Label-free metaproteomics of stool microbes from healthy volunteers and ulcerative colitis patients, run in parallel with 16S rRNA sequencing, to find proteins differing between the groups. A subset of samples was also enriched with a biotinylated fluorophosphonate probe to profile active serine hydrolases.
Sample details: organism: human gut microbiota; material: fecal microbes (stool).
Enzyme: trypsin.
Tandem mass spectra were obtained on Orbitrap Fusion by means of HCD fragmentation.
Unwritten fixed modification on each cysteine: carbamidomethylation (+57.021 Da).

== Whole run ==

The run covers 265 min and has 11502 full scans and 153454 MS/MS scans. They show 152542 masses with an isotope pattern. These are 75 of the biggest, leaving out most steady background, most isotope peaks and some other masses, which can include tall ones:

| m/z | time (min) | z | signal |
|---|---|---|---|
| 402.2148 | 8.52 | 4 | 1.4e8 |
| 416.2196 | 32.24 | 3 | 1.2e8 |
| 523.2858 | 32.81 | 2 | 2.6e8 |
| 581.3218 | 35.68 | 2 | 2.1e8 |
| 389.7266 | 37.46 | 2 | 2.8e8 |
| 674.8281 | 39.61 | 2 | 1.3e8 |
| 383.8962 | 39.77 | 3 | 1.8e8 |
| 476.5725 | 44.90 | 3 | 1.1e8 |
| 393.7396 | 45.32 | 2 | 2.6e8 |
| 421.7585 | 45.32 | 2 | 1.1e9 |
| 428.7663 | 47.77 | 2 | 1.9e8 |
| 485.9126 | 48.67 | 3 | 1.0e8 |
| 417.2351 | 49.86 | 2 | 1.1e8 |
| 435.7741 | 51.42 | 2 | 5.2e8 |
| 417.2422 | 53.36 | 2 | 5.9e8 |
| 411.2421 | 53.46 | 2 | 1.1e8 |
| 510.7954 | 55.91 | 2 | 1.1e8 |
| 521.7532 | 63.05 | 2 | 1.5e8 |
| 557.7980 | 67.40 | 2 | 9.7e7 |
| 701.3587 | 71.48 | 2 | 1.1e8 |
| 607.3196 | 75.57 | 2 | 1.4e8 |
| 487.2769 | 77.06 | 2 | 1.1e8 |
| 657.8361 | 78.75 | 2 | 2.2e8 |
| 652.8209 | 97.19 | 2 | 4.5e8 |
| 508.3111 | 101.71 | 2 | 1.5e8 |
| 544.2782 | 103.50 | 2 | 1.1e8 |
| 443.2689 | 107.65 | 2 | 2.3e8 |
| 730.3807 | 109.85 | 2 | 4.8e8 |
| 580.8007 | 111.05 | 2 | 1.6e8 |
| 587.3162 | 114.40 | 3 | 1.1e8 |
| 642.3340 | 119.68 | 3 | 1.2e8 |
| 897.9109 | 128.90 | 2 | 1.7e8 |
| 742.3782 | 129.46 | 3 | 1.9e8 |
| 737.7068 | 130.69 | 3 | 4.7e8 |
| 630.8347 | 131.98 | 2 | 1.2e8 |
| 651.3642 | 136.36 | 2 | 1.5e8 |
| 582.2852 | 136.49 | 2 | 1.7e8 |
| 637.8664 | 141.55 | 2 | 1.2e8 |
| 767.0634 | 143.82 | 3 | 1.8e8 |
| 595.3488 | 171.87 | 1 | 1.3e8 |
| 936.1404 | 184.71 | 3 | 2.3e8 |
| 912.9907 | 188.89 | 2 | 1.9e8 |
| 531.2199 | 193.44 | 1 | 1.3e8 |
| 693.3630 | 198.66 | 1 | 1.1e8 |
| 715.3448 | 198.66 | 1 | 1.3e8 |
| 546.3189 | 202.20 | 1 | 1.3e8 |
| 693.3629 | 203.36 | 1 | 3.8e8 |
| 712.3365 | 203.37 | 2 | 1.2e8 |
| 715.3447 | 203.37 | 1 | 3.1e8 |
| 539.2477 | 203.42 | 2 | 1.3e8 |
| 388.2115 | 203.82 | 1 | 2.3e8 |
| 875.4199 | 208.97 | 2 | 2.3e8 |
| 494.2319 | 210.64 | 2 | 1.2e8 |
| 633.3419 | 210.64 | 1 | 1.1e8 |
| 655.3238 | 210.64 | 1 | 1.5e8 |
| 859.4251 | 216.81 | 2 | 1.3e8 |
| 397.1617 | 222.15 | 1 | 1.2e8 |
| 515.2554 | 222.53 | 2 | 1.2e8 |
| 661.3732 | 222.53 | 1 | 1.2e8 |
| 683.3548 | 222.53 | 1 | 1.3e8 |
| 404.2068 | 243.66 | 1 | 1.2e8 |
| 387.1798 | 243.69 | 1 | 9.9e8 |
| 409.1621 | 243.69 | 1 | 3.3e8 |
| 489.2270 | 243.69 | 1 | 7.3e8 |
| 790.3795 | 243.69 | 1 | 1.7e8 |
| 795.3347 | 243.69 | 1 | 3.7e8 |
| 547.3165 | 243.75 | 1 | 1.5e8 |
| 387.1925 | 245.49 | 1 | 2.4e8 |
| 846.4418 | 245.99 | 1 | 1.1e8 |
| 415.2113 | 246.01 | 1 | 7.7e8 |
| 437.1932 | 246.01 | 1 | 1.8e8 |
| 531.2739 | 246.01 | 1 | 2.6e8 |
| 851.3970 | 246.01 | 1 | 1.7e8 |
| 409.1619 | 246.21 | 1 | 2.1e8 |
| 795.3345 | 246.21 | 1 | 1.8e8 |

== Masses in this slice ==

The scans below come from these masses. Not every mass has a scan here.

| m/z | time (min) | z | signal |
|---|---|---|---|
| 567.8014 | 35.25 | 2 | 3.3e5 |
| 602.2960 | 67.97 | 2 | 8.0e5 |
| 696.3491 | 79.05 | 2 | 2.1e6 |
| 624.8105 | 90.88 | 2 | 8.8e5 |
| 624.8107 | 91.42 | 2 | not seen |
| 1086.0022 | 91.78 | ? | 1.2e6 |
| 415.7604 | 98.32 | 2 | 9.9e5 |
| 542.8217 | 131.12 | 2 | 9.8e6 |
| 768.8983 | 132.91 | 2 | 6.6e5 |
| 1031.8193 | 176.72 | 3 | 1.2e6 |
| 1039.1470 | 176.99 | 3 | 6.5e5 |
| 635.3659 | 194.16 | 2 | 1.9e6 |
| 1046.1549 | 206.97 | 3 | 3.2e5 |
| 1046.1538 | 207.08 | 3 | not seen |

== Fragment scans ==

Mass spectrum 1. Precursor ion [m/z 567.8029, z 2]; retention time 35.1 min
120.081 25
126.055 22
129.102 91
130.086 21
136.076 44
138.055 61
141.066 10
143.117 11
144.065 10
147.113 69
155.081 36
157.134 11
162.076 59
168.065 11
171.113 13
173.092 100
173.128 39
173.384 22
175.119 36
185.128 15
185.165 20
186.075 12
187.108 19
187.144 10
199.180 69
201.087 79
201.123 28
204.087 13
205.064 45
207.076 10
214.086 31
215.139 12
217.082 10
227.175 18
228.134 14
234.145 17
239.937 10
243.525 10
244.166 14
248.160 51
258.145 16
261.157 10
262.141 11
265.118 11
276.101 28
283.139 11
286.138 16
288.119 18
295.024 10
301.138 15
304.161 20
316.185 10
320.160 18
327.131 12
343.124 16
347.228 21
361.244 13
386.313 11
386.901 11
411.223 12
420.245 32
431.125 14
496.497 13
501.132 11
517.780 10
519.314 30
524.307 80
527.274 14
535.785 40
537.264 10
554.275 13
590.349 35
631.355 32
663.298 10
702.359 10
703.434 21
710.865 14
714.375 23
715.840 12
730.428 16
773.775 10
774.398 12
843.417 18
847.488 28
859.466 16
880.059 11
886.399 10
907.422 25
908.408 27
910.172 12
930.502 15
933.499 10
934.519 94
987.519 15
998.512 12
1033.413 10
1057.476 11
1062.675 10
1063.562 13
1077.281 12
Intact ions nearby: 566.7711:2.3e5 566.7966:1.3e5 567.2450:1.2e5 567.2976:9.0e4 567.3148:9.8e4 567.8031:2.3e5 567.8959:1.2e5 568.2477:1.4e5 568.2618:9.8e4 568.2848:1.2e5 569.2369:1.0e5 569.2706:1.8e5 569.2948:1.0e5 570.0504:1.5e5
Labelled peaks:
173.09 → a2+
934.52 → y10+
129.10 → y1-H2O+
201.09 → b2+
147.11 → y1+
590.35 → y6+
420.25 → y4+
519.31 → y5+
847.49 → y9+
130.09 → y1-NH3+
703.43 → y7+
288.12 → b3+
234.15 → y2+
258.15 → int(GSL)
1063.56 → y11+
327.13 → b4-H2O+
316.19 → y3-NH3+
Candidate: AESGSLAVSVSK [99%]

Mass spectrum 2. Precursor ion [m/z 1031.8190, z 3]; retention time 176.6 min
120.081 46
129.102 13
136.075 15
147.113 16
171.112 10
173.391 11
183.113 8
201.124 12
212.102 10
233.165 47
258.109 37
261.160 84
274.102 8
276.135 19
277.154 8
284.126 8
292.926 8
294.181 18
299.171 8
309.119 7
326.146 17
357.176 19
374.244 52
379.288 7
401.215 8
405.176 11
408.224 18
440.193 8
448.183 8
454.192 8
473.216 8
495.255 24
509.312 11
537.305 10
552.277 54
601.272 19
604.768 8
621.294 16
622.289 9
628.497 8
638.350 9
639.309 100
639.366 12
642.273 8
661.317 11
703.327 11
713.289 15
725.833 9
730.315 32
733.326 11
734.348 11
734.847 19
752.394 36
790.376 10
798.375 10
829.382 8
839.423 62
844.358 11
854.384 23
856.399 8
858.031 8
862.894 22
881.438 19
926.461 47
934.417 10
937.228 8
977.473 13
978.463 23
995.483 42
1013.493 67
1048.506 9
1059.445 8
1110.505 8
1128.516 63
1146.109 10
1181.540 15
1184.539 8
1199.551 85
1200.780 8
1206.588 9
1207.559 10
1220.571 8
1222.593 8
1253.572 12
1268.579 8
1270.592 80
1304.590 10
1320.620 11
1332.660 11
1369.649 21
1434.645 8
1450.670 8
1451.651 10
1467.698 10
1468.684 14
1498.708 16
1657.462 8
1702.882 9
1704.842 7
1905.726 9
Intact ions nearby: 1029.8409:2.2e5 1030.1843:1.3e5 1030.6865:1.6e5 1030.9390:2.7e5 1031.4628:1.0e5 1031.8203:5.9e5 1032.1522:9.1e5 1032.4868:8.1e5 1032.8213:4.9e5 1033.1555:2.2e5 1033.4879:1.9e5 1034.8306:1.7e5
Labelled peaks:
639.31 → y6+
1199.55 → y12+
261.16 → b2+
1270.59 → y13+
1013.49 → y10+
1128.52 → y11+
839.42 → y8+
552.28 → y5+
374.24 → b3+
233.17 → a2+
926.46 → y9+
120.08 → immonium F
995.48 → b8+
258.11 → int(QE)
752.39 → b6+
730.32 → int(PNNFQE)
495.26 → y4+
978.46 → b8-NH3+
1369.65 → y14+
357.18 → int(QEV)
276.14 → int(FQ)
601.27 → int(PNNFQ)
881.44 → b7+
294.18 → y2+
408.22 → y3+
326.15 → int(NPN)
621.29 → y6-H2O+
147.11 → y1+
1498.71 → y15+
1181.54 → y12-H2O+
136.08 → immonium Y
977.47 → b8-H2O+
129.10 → y1-H2O+
201.12 → int(SI)
1253.57 → y13-NH3+
509.31 → a4+
405.18 → int(FQE)
1320.62 → b11+
212.10 → int(NP)
171.11 → int(VA)
537.31 → b4+
1467.70 → b12+
622.29 → y6-NH3+
638.35 → b5+
1206.59 → b10+
1450.67 → b12-NH3+
473.22 → int(PNNF)
1110.51 → y11-H2O+
183.11 → int(SI-H2O)
277.15 → y2-NH3+
274.10 → int(ADS)
Candidate: FLLYTNENPNNFQEVAADSSSISGSNFK [99%]

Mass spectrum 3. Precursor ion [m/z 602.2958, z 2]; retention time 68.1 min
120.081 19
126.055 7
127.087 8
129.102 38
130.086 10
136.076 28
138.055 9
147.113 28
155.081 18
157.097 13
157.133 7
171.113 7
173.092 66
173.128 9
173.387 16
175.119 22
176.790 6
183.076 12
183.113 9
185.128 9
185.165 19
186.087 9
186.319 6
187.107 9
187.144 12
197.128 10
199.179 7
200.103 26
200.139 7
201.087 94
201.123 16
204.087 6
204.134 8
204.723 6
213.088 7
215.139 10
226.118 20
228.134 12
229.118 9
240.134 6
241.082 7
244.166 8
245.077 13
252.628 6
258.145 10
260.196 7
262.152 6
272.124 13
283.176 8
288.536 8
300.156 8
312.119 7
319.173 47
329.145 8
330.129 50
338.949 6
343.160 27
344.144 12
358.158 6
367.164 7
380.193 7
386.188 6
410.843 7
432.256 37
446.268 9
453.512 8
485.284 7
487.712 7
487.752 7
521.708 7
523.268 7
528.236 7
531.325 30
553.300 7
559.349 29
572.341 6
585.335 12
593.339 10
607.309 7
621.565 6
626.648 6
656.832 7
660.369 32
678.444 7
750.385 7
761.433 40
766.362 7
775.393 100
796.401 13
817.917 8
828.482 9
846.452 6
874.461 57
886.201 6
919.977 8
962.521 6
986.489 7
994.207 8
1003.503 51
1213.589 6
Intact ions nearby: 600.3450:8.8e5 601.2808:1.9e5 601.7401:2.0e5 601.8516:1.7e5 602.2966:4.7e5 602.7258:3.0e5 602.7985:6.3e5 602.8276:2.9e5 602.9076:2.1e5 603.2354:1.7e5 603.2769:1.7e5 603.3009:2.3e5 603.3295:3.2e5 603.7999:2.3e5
Labelled peaks:
775.39 → y7+
201.09 → b2+
173.09 → a2+
874.46 → y8+
1003.50 → y9+
330.13 → b3+
319.17 → y3+
432.26 → y4+
660.37 → y6+
531.33 → y5+
175.12 → y1+
201.12 → int(EV-CO)
245.08 → int(DE)
344.14 → int(EVD)
183.08 → b2-H2O+
258.15 → int(LGS)
229.12 → int(EV)
171.11 → int(LG)
312.12 → b3-H2O+
358.16 → int(EEV)
262.15 → y2+
240.13 → int(LGS-H2O)
Candidate: AEEVDEVLGSR [99%]

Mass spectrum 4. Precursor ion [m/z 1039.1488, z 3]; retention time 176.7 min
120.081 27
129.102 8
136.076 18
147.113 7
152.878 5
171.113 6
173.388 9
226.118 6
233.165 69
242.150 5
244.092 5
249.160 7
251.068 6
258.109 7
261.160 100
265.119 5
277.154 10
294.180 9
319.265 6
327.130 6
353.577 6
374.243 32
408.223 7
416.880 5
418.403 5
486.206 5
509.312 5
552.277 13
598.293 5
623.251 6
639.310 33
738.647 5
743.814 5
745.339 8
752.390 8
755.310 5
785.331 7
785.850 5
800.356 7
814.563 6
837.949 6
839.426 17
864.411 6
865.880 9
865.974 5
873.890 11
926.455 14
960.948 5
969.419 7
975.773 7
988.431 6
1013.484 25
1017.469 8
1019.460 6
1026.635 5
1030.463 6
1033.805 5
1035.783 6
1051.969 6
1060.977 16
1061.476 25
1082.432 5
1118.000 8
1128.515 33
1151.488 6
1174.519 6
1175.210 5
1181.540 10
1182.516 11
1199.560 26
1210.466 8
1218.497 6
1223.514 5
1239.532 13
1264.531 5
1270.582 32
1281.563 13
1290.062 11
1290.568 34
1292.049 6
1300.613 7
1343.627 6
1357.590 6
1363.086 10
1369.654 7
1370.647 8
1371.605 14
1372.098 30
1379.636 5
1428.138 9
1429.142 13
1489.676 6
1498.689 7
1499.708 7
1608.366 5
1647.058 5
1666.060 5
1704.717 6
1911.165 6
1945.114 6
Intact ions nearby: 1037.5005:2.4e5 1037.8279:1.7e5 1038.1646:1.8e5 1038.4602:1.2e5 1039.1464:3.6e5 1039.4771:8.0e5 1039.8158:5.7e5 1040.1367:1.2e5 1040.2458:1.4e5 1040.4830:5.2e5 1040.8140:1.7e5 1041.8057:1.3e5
Relative to scan 2, this peptide measures about 21.99 Da heavier. Shared peaks include scan 2's y8+, y9+, y10+, y11+, y12+, y13+, y14+ and y15+. Moved by the same mass: scan 2's b8+ to 1017.47, b12+ to 1489.68.
Labelled peaks:
261.16 → b2+
233.17 → a2+
1128.52 → y11+
639.31 → y6+
1270.58 → y13+
374.24 → b3+
1372.10 → y25++ M+1
120.08 → immonium F
1199.56 → y12+
1013.48 → y10+
136.08 → immonium Y
839.43 → y8+
1371.61 → y25++
926.46 → y9+
1239.53 → y23++
552.28 → y5+
1281.56 → y24-NH3++
1182.52 → y22++
1290.06 → y24++
277.15 → y2-NH3+
1363.09 → y25-NH3++
1181.54 → y12-H2O+
1428.14 → y26++
294.18 → y2+
129.10 → y1-H2O+
1017.47 → b8+
1370.65 → y14+ M+1
752.39 → b6+
147.11 → y1+
258.11 → int(QE)
1369.65 → y14+
408.22 → y3+
1498.69 → y15+
171.11 → int(VA)
1489.68 → b12+
242.15 → int(VAA)
265.12 → int(YT)
Candidate: FLLYTNENPNNFQEVAADSSSISGSNFK with a sodium ion in place of a proton (+21.982 Da) (unlocalised) [90%]

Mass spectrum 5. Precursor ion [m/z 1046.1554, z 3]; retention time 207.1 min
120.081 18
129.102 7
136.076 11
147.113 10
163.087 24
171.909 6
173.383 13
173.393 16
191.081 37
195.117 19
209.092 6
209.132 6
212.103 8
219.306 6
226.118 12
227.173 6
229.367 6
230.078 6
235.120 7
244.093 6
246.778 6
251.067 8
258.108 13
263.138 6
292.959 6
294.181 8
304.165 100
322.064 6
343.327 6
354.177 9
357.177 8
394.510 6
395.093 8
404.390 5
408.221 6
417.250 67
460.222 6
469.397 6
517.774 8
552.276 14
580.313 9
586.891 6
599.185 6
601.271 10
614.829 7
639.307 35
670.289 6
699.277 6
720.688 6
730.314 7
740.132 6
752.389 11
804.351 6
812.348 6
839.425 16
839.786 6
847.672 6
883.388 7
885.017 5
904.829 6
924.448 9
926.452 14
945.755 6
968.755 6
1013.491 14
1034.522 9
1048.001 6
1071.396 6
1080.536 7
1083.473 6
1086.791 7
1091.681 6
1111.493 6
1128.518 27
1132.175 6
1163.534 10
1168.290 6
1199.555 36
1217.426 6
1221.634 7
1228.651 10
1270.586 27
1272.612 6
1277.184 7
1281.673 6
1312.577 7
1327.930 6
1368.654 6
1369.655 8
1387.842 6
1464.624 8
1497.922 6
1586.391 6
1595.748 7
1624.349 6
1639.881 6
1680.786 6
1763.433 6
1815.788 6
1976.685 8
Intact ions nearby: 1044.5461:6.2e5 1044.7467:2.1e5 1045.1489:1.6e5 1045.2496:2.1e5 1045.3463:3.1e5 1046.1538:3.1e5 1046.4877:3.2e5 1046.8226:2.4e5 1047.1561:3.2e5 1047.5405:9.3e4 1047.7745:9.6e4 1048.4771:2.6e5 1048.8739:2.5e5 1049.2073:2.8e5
Relative to scan 2, the neutral mass is about 43.01 Da heavier. Shared peaks include that scan's y6+, y8+, y9+, y10+, y11+, y12+, y13+ and y14+. Moved by the same mass: scan 2's b2+ to 304.17, b3+ to 417.25, b4+ to 580.31, b7+ to 924.45.
Labelled peaks:
304.17 → b2+
417.25 → b3+
191.08 → b1+
1199.56 → y12+
639.31 → y6+
1128.52 → y11+
1270.59 → y13+
163.09 → a1+
120.08 → immonium F
839.43 → y8+
552.28 → y5+
926.45 → y9+
1013.49 → y10+
258.11 → int(QE)
136.08 → immonium Y
752.39 → y7+
147.11 → y1+
601.27 → int(PNNFQ)
580.31 → b4+
924.45 → b7+
212.10 → int(NP)
1369.66 → y14+
294.18 → y2+
357.18 → int(QEV)
730.31 → int(PNNFQE)
129.10 → y1-H2O+
244.09 → int(NE)
408.22 → y3+
1111.49 → y11-NH3+
227.17 → int(LL)
Candidate: (+43.01)-FLLYTNENPNNFQEVAADSSSISGSNFK [90%]

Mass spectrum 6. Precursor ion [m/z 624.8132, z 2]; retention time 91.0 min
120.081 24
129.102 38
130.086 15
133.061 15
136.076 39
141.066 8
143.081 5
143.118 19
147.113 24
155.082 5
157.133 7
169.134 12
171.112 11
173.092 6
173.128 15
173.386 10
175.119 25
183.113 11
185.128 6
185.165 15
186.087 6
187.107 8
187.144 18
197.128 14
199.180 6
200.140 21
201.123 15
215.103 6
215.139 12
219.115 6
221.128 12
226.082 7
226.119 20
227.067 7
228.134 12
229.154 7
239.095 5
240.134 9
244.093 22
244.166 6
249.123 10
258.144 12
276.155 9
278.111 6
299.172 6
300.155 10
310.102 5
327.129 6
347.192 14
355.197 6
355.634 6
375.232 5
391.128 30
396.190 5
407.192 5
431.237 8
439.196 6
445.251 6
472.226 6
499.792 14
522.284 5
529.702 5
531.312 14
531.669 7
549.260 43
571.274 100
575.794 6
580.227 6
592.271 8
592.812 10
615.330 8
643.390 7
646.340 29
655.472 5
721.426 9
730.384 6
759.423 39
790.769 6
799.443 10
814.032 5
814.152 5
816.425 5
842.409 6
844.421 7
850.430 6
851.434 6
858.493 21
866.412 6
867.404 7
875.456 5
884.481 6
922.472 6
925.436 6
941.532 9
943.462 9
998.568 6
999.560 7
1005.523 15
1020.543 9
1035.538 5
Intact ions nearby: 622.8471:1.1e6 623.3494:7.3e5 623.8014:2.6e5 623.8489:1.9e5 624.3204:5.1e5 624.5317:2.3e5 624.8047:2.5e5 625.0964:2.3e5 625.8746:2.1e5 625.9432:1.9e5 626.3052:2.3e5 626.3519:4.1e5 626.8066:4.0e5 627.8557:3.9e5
Labelled peaks:
759.42 → y7+
129.10 → y1-H2O+
391.13 → b3+
646.34 → y6+
147.11 → y1+
244.09 → b2+
858.49 → y8+
130.09 → y1-NH3+
1005.52 → y9+
347.19 → y3+
531.31 → y5+
258.14 → y2-H2O+
592.81 → prec-CH4SO++
300.16 → int(LDA)
941.53 → y9-CH4SO+
276.16 → y2+
227.07 → b2-NH3+
226.08 → b2-H2O+
327.13 → b3-CH4SO+
Candidate: DQM(+15.99)VLDALAEK [99%]

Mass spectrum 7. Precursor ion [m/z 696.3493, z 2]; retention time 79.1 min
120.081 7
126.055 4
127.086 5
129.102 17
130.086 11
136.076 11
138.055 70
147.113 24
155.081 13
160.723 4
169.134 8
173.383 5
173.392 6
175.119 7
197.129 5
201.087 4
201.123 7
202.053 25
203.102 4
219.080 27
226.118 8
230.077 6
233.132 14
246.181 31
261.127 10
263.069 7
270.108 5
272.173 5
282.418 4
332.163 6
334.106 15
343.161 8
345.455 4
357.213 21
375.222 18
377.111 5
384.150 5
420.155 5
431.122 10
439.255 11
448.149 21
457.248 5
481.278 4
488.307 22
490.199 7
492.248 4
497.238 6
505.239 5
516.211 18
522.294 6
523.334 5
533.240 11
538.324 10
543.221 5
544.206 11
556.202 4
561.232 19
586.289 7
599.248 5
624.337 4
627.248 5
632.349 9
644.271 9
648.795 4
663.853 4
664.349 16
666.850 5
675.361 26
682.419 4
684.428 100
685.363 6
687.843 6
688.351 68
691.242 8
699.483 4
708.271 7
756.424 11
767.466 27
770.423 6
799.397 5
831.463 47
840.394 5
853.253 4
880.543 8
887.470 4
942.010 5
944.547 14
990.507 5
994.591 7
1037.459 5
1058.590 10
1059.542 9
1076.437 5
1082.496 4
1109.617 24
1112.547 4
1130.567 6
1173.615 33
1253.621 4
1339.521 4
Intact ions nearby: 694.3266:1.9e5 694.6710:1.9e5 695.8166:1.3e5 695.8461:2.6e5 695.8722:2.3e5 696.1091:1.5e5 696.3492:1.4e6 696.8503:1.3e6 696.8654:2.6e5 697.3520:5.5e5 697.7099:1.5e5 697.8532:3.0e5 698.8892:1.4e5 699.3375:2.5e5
Labelled peaks:
684.43 → y6+
831.46 → y7+
1173.62 → y10+
246.18 → y2+
219.08 → b2+
767.47 → y7-CH4SO+
147.11 → y1+
1109.62 → y10-CH4SO+
488.31 → y4+
448.15 → b4+
357.21 → y3-H2O+
561.23 → b5+
375.22 → y3+
129.10 → y1-H2O+
664.35 → prec-CH4SO++
334.11 → b3+
944.55 → y8+
155.08 → b2-CH4SO+
544.21 → b5-NH3+
130.09 → y1-NH3+
439.26 → int(PVLE)
533.24 → a5+
538.32 → int(PVLEV)
431.12 → b4-NH3+
1058.59 → y9+
644.27 → b6-CH4SO+
691.24 → b6-NH3+
343.16 → int(DNI)
490.20 → int(M(+15.99)DNI)
994.59 → y9-CH4SO+
708.27 → b6+
497.24 → b5-CH4SO+
270.11 → b3-CH4SO+
420.16 → a4+
543.22 → b5-H2O+
840.39 → b8-CH4SO+
384.15 → b4-CH4SO+
377.11 → int(M(+15.99)DN)
457.25 → int(IM(+15.99)PV)
Candidate: AM(+15.99)DNIM(+15.99)PVLEVK [99%]

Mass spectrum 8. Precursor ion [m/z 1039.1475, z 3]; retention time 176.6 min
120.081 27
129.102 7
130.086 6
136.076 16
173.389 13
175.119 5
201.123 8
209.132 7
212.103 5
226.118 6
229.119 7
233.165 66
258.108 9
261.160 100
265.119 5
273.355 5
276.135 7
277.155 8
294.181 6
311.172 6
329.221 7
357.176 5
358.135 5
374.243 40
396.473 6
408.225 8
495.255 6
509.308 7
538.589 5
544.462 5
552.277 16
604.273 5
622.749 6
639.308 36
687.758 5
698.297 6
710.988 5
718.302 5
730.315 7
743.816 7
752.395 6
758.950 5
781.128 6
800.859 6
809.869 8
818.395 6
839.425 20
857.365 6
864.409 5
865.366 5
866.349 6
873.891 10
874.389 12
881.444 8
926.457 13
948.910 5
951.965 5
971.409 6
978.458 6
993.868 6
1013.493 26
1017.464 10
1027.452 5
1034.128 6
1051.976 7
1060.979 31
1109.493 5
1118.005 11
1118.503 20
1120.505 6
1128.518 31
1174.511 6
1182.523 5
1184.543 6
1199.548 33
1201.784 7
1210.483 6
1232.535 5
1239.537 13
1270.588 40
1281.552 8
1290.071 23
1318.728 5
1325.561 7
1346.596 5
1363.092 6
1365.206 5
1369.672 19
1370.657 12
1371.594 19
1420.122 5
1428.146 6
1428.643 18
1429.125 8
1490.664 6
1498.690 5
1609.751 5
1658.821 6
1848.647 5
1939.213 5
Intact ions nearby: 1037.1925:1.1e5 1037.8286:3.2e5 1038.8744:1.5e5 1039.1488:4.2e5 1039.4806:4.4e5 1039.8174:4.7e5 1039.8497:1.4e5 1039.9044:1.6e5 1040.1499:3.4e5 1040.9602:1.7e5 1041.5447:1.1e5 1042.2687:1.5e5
Same precursor as scan 4 and at about the same time. A modification may sit on another residue here, which would move the fragments between the two sites. Shared peaks include scan 4's y12+, y13+, y14+, y22++, y23++, y24++, y25++ and y26++.
Labelled peaks:
261.16 → b2+
233.17 → a2+
374.24 → b3+
1270.59 → y13+
639.31 → y6+
1199.55 → y12+
1060.98 → y20++
1128.52 → y11+
120.08 → immonium F
1013.49 → y10+
1290.07 → y24++
1118.50 → y21++ M+1
839.43 → y8+
1371.59 → y25++
1369.67 → y14+
1428.64 → y26++ M+1
552.28 → y5+
136.08 → immonium Y
926.46 → y9+
1239.54 → y23++
1118.01 → y21++
258.11 → int(AAD)
277.16 → y2-NH3+
408.23 → y3+
1281.55 → y24-NH3++
881.44 → b7+
201.12 → int(SI)
1051.98 → y20-H2O++
276.14 → int(FQ)
129.10 → y1-H2O+
978.46 → b8-NH3+
1363.09 → y25-NH3++
130.09 → y1-NH3+
294.18 → y2+
752.40 → b6+
495.26 → y4+
1428.15 → y26++
358.14 → int(NEN)
265.12 → int(YT)
1182.52 → y22++
1109.49 → y21-NH3++
864.41 → b7-NH3+
357.18 → int(VAAD)
212.10 → int(NP)
Candidate: FLLYTNENPNNFQEVAADSSSISGSNFK + a sodium ion in place of a proton (+21.982 Da) (site open) [90%]

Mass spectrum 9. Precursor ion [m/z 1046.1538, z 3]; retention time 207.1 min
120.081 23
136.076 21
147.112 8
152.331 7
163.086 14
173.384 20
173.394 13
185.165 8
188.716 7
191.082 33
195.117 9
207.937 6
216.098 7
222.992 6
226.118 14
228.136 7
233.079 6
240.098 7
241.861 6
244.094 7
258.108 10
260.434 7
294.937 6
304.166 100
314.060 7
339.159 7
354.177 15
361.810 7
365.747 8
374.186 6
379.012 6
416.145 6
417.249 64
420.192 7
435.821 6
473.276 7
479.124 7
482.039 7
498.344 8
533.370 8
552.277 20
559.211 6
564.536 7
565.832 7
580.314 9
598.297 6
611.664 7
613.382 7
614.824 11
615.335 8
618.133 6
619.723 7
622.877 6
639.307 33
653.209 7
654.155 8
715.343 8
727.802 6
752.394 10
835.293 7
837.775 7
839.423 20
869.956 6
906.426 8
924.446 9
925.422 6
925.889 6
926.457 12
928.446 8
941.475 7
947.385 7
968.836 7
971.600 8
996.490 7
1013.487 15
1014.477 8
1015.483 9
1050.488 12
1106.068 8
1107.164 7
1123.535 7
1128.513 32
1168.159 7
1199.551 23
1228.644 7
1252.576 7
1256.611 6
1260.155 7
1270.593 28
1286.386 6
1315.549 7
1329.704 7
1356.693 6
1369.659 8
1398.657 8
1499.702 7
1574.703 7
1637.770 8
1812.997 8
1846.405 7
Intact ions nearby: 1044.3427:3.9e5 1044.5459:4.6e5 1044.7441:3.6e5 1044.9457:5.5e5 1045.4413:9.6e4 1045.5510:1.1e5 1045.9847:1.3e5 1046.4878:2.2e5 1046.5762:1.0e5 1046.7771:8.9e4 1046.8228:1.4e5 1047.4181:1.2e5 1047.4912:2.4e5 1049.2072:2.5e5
Same precursor as scan 5 and at about the same time. Shared peaks include that scan's y7+, y8+, y9+, y10+, y11+, y12+, y13+ and y14+.
Labelled peaks:
304.17 → b2+
417.25 → b3+
639.31 → y6+
191.08 → b1+
1128.51 → y11+
1270.59 → y13+
120.08 → immonium F
1199.55 → y12+
136.08 → immonium Y
552.28 → y5+
839.42 → y8+
1013.49 → y10+
163.09 → a1+
926.46 → y9+
258.11 → int(QE)
752.39 → y7+
924.45 → b7+
580.31 → b4+
1369.66 → y14+
147.11 → y1+
216.10 → int(TN)
1252.58 → y13-H2O+
244.09 → int(NE)
240.10 → int(QE-H2O)
Candidate: (+43.01)-FLLYTNENPNNFQEVAADSSSISGSNFK [90%]

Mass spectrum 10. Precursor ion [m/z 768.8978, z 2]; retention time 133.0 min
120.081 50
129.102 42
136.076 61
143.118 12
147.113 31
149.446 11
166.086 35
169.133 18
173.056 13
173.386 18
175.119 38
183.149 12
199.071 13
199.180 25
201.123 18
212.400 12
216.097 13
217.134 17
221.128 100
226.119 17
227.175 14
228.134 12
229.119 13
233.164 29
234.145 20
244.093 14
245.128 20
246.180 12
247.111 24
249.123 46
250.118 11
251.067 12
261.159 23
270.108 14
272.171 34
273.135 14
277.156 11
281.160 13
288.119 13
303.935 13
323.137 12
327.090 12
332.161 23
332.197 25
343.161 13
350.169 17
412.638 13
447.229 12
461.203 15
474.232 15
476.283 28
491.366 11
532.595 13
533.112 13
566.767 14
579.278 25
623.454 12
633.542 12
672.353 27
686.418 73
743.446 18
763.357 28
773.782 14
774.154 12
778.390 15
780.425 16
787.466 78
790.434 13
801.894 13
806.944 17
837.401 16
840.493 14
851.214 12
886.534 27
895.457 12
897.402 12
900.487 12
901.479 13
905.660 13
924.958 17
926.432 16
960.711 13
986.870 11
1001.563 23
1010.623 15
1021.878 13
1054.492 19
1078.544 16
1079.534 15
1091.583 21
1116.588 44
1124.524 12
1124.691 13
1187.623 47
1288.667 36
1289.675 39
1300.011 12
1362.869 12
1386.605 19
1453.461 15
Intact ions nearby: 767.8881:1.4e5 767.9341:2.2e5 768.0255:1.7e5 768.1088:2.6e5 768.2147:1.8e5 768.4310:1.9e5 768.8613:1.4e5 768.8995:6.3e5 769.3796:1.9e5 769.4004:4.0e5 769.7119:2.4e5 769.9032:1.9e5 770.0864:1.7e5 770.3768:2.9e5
Labelled peaks:
221.13 → a2+
787.47 → y7+
686.42 → y6+
120.08 → immonium F
1187.62 → y11+
249.12 → b2+
1116.59 → y10+
1289.68 → y12+ M+1
175.12 → y1+
1288.67 → y12+
476.28 → y4+
886.53 → y8+
1001.56 → y9+
332.16 → b3-H2O+
350.17 → b3+
270.11 → int(TAD-H2O)
288.12 → int(TAD)
Candidate: TFTADDVTPLTSLR [99%]

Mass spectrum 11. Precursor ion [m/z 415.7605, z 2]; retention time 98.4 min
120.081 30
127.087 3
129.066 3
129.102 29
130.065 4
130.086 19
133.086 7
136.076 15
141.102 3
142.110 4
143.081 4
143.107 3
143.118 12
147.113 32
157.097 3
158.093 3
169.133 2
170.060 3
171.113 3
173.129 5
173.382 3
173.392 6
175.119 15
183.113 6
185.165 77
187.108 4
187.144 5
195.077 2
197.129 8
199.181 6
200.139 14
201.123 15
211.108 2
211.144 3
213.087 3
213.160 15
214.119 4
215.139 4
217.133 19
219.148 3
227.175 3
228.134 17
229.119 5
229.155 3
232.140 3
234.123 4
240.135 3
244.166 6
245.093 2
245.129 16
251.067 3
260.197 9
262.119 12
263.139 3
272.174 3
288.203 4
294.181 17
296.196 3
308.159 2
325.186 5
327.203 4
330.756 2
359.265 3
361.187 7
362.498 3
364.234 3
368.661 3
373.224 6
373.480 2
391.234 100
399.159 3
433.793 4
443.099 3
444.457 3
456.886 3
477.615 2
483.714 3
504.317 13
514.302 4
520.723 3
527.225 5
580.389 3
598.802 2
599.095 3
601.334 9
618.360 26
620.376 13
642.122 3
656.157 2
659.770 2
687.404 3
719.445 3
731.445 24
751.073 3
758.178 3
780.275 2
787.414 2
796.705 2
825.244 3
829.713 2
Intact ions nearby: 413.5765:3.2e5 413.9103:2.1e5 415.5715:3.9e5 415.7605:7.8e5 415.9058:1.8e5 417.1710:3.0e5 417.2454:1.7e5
Labelled peaks:
391.23 → y3+
185.17 → a2+
147.11 → y1+
120.08 → immonium F
129.10 → y1-H2O+
618.36 → y5+
731.45 → y6+
217.13 → int(PF-CO)
130.09 → y1-NH3+
228.13 → int(IN)
294.18 → y2+
245.13 → int(PF)
213.16 → b2+
200.14 → int(IN-CO)
504.32 → y4+
601.33 → y5-NH3+
373.22 → y3-H2O+
325.19 → int(NLP)
327.20 → b3+
211.14 → int(LP)
Candidate: VINLPFK [99%]

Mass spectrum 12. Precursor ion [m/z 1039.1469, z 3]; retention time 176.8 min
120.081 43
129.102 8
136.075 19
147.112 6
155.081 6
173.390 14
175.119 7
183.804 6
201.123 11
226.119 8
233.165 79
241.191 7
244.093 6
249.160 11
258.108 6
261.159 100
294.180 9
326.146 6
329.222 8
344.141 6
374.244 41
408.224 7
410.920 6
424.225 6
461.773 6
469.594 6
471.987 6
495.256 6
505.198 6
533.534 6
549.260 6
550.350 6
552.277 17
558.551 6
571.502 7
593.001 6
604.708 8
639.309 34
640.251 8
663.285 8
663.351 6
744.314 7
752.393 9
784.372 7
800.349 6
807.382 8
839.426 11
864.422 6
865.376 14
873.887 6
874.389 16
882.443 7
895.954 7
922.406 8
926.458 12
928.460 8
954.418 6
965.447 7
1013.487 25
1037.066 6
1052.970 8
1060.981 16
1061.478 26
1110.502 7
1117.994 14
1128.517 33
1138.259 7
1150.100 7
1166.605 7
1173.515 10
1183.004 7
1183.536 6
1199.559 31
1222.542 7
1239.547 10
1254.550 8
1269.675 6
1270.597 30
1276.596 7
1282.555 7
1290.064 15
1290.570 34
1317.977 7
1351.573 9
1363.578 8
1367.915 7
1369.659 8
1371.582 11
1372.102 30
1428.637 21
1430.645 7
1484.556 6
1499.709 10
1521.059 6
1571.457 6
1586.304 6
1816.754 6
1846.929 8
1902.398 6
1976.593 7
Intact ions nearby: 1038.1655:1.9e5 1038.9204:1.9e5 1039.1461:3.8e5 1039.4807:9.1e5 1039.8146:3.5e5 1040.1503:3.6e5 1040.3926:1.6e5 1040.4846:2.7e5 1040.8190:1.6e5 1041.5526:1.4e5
The same precursor as scan 8 and at about the same time. Shared peaks include that scan's y12+, y13+, y14+, y20++, y21++, y23++, y24++ and y25++.
Labelled peaks:
261.16 → b2+
233.17 → a2+
120.08 → immonium F
374.24 → b3+
639.31 → y6+
1290.57 → y24++ M+1
1128.52 → y11+
1199.56 → y12+
1270.60 → y13+
1061.48 → y20++ M+1
1013.49 → y10+
136.08 → immonium Y
552.28 → y5+
1060.98 → y20++
1290.06 → y24++
1117.99 → y21++
926.46 → y9+
1371.58 → y25++
839.43 → y8+
201.12 → int(SI)
1239.55 → y23++
1173.52 → y22-H2O++
752.39 → b6+
294.18 → y2+
129.10 → y1-H2O+
1369.66 → y14+
1110.50 → y11-H2O+
408.22 → y3+
147.11 → y1+
326.15 → int(NPN)
495.26 → y4+
258.11 → int(AAD)
864.42 → b7-NH3+
244.09 → int(NE)
Candidate: FLLYTNENPNNFQEVAADSSSISGSNFK plus a sodium ion in place of a proton (+21.982 Da), site not determined [90%]

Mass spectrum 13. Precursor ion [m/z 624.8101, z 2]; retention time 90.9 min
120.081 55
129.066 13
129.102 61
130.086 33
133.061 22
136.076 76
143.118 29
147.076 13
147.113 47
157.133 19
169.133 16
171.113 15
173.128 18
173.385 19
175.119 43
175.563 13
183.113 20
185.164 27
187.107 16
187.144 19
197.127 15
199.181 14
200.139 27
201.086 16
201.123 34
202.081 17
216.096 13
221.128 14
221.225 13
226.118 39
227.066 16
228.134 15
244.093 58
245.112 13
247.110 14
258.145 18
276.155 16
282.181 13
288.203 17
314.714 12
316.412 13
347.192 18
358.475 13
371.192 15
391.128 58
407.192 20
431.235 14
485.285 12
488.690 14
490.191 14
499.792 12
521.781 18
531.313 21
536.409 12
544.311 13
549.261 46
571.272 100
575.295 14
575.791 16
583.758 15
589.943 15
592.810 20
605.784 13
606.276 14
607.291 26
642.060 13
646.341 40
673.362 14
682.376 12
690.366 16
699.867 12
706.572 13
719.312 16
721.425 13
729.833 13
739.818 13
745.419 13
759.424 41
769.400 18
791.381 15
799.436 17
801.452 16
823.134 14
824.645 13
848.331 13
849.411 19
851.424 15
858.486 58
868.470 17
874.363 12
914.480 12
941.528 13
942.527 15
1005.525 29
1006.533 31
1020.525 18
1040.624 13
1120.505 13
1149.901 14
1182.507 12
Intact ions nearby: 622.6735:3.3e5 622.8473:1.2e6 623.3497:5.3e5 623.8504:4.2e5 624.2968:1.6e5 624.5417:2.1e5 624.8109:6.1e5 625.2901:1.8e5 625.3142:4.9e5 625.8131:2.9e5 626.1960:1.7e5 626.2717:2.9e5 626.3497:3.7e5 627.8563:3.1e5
The same precursor as scan 6 and at about the same time. The peaks in common include scan 6's y1+, y2+, y3+, y5+, y6+, y7+, y8+ and y9+.
Labelled peaks:
129.10 → y1-H2O+
244.09 → b2+
858.49 → y8+
391.13 → b3+
147.11 → y1+
759.42 → y7+
646.34 → y6+
130.09 → y1-NH3+
1006.53 → y9+ M+1
1005.53 → y9+
531.31 → y5+
592.81 → prec-CH4SO++
258.15 → y2-H2O+
347.19 → y3+
227.07 → b2-NH3+
276.16 → y2+
942.53 → y9-CH4SO+ M+1
371.19 → int(DALA)
490.19 → b4+
941.53 → y9-CH4SO+
216.10 → a2+
Candidate: DQM(+15.99)VLDALAEK [99%]

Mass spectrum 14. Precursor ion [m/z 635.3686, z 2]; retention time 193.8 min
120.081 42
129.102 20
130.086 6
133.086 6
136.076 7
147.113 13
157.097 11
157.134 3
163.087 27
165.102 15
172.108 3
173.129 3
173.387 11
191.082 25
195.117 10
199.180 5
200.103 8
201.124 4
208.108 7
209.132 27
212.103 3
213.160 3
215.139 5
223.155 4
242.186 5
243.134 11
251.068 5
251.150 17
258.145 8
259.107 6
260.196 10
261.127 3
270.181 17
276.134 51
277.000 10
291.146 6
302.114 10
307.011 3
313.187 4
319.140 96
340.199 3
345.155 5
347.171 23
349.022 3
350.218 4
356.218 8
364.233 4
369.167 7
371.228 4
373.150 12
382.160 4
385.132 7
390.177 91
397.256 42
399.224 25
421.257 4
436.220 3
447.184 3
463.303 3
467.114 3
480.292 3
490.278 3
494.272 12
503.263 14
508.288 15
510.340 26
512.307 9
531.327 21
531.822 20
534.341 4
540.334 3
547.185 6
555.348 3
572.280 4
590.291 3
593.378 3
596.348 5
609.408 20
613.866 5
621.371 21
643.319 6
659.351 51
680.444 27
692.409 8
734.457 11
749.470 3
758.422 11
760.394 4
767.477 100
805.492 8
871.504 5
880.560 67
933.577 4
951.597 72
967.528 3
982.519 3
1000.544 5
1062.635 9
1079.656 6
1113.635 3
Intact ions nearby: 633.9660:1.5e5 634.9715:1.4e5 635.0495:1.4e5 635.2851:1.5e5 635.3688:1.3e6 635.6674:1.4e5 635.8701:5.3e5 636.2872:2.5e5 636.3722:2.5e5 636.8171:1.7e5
Labelled peaks: nothing assigned
Candidate: no peptide assigned

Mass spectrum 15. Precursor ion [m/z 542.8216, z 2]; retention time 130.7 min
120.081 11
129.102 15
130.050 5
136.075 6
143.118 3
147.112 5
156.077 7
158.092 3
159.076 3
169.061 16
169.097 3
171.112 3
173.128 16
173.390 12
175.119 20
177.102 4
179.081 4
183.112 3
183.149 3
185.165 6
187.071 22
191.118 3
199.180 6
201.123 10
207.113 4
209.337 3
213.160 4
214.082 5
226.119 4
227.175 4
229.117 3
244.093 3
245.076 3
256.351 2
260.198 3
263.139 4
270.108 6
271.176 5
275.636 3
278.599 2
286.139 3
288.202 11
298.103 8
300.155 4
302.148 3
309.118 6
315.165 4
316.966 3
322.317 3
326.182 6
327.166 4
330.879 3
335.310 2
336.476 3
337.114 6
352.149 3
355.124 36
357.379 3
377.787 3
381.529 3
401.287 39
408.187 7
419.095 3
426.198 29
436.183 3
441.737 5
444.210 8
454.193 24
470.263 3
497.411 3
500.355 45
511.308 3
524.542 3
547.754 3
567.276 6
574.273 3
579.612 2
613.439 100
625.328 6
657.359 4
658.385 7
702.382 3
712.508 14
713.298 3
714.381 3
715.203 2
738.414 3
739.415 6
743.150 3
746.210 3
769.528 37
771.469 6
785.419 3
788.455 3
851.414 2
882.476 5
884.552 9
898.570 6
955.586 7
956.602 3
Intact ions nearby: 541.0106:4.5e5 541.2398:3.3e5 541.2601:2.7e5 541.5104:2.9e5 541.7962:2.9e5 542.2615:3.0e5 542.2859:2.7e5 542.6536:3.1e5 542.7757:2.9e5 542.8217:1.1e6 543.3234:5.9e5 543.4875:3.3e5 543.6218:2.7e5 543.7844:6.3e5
Labelled peaks:
613.44 → y5+
500.36 → y4+
401.29 → y3+
769.53 → y7+
355.12 → b4-H2O+
454.19 → b5-H2O+
187.07 → b2+
175.12 → y1+
169.06 → b2-H2O+
712.51 → y6+
288.20 → y2+
298.10 → b3-H2O+
955.59 → y9+
567.28 → b6-H2O+
898.57 → y8+
199.18 → int(LL-CO)
185.17 → int(VI-CO)
271.18 → y2-NH3+
227.18 → int(LL)
213.16 → int(VI)
158.09 → y1-NH3+
159.08 → a2+
244.09 → int(GEG)
286.14 → int(EGV)
Candidate: EGEGVIVLLR [99%]

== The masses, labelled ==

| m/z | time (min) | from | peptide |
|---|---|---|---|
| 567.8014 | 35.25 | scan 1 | AESGSLAVSVSK |
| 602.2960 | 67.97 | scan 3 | AEEVDEVLGSR |
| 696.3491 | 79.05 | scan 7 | AM(+15.99)DNIM(+15.99)PVLEVK |
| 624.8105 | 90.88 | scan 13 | DQM(+15.99)VLDALAEK |
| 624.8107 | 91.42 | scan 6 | DQM(+15.99)VLDALAEK |
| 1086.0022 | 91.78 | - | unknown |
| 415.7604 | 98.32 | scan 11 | VINLPFK |
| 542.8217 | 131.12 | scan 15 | EGEGVIVLLR |
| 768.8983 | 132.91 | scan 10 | TFTADDVTPLTSLR |
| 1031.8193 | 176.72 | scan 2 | FLLYTNENPNNFQEVAADSSSISGSNFK |
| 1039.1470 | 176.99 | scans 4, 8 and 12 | FLLYTNENPNNFQEVAADSSSISGSNFK with a sodium ion in place of a proton (+21.982 Da); the site is not settled |
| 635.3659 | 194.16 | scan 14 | unknown |
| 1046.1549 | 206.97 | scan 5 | (+43.01)-FLLYTNENPNNFQEVAADSSSISGSNFK |
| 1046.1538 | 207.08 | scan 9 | (+43.01)-FLLYTNENPNNFQEVAADSSSISGSNFK |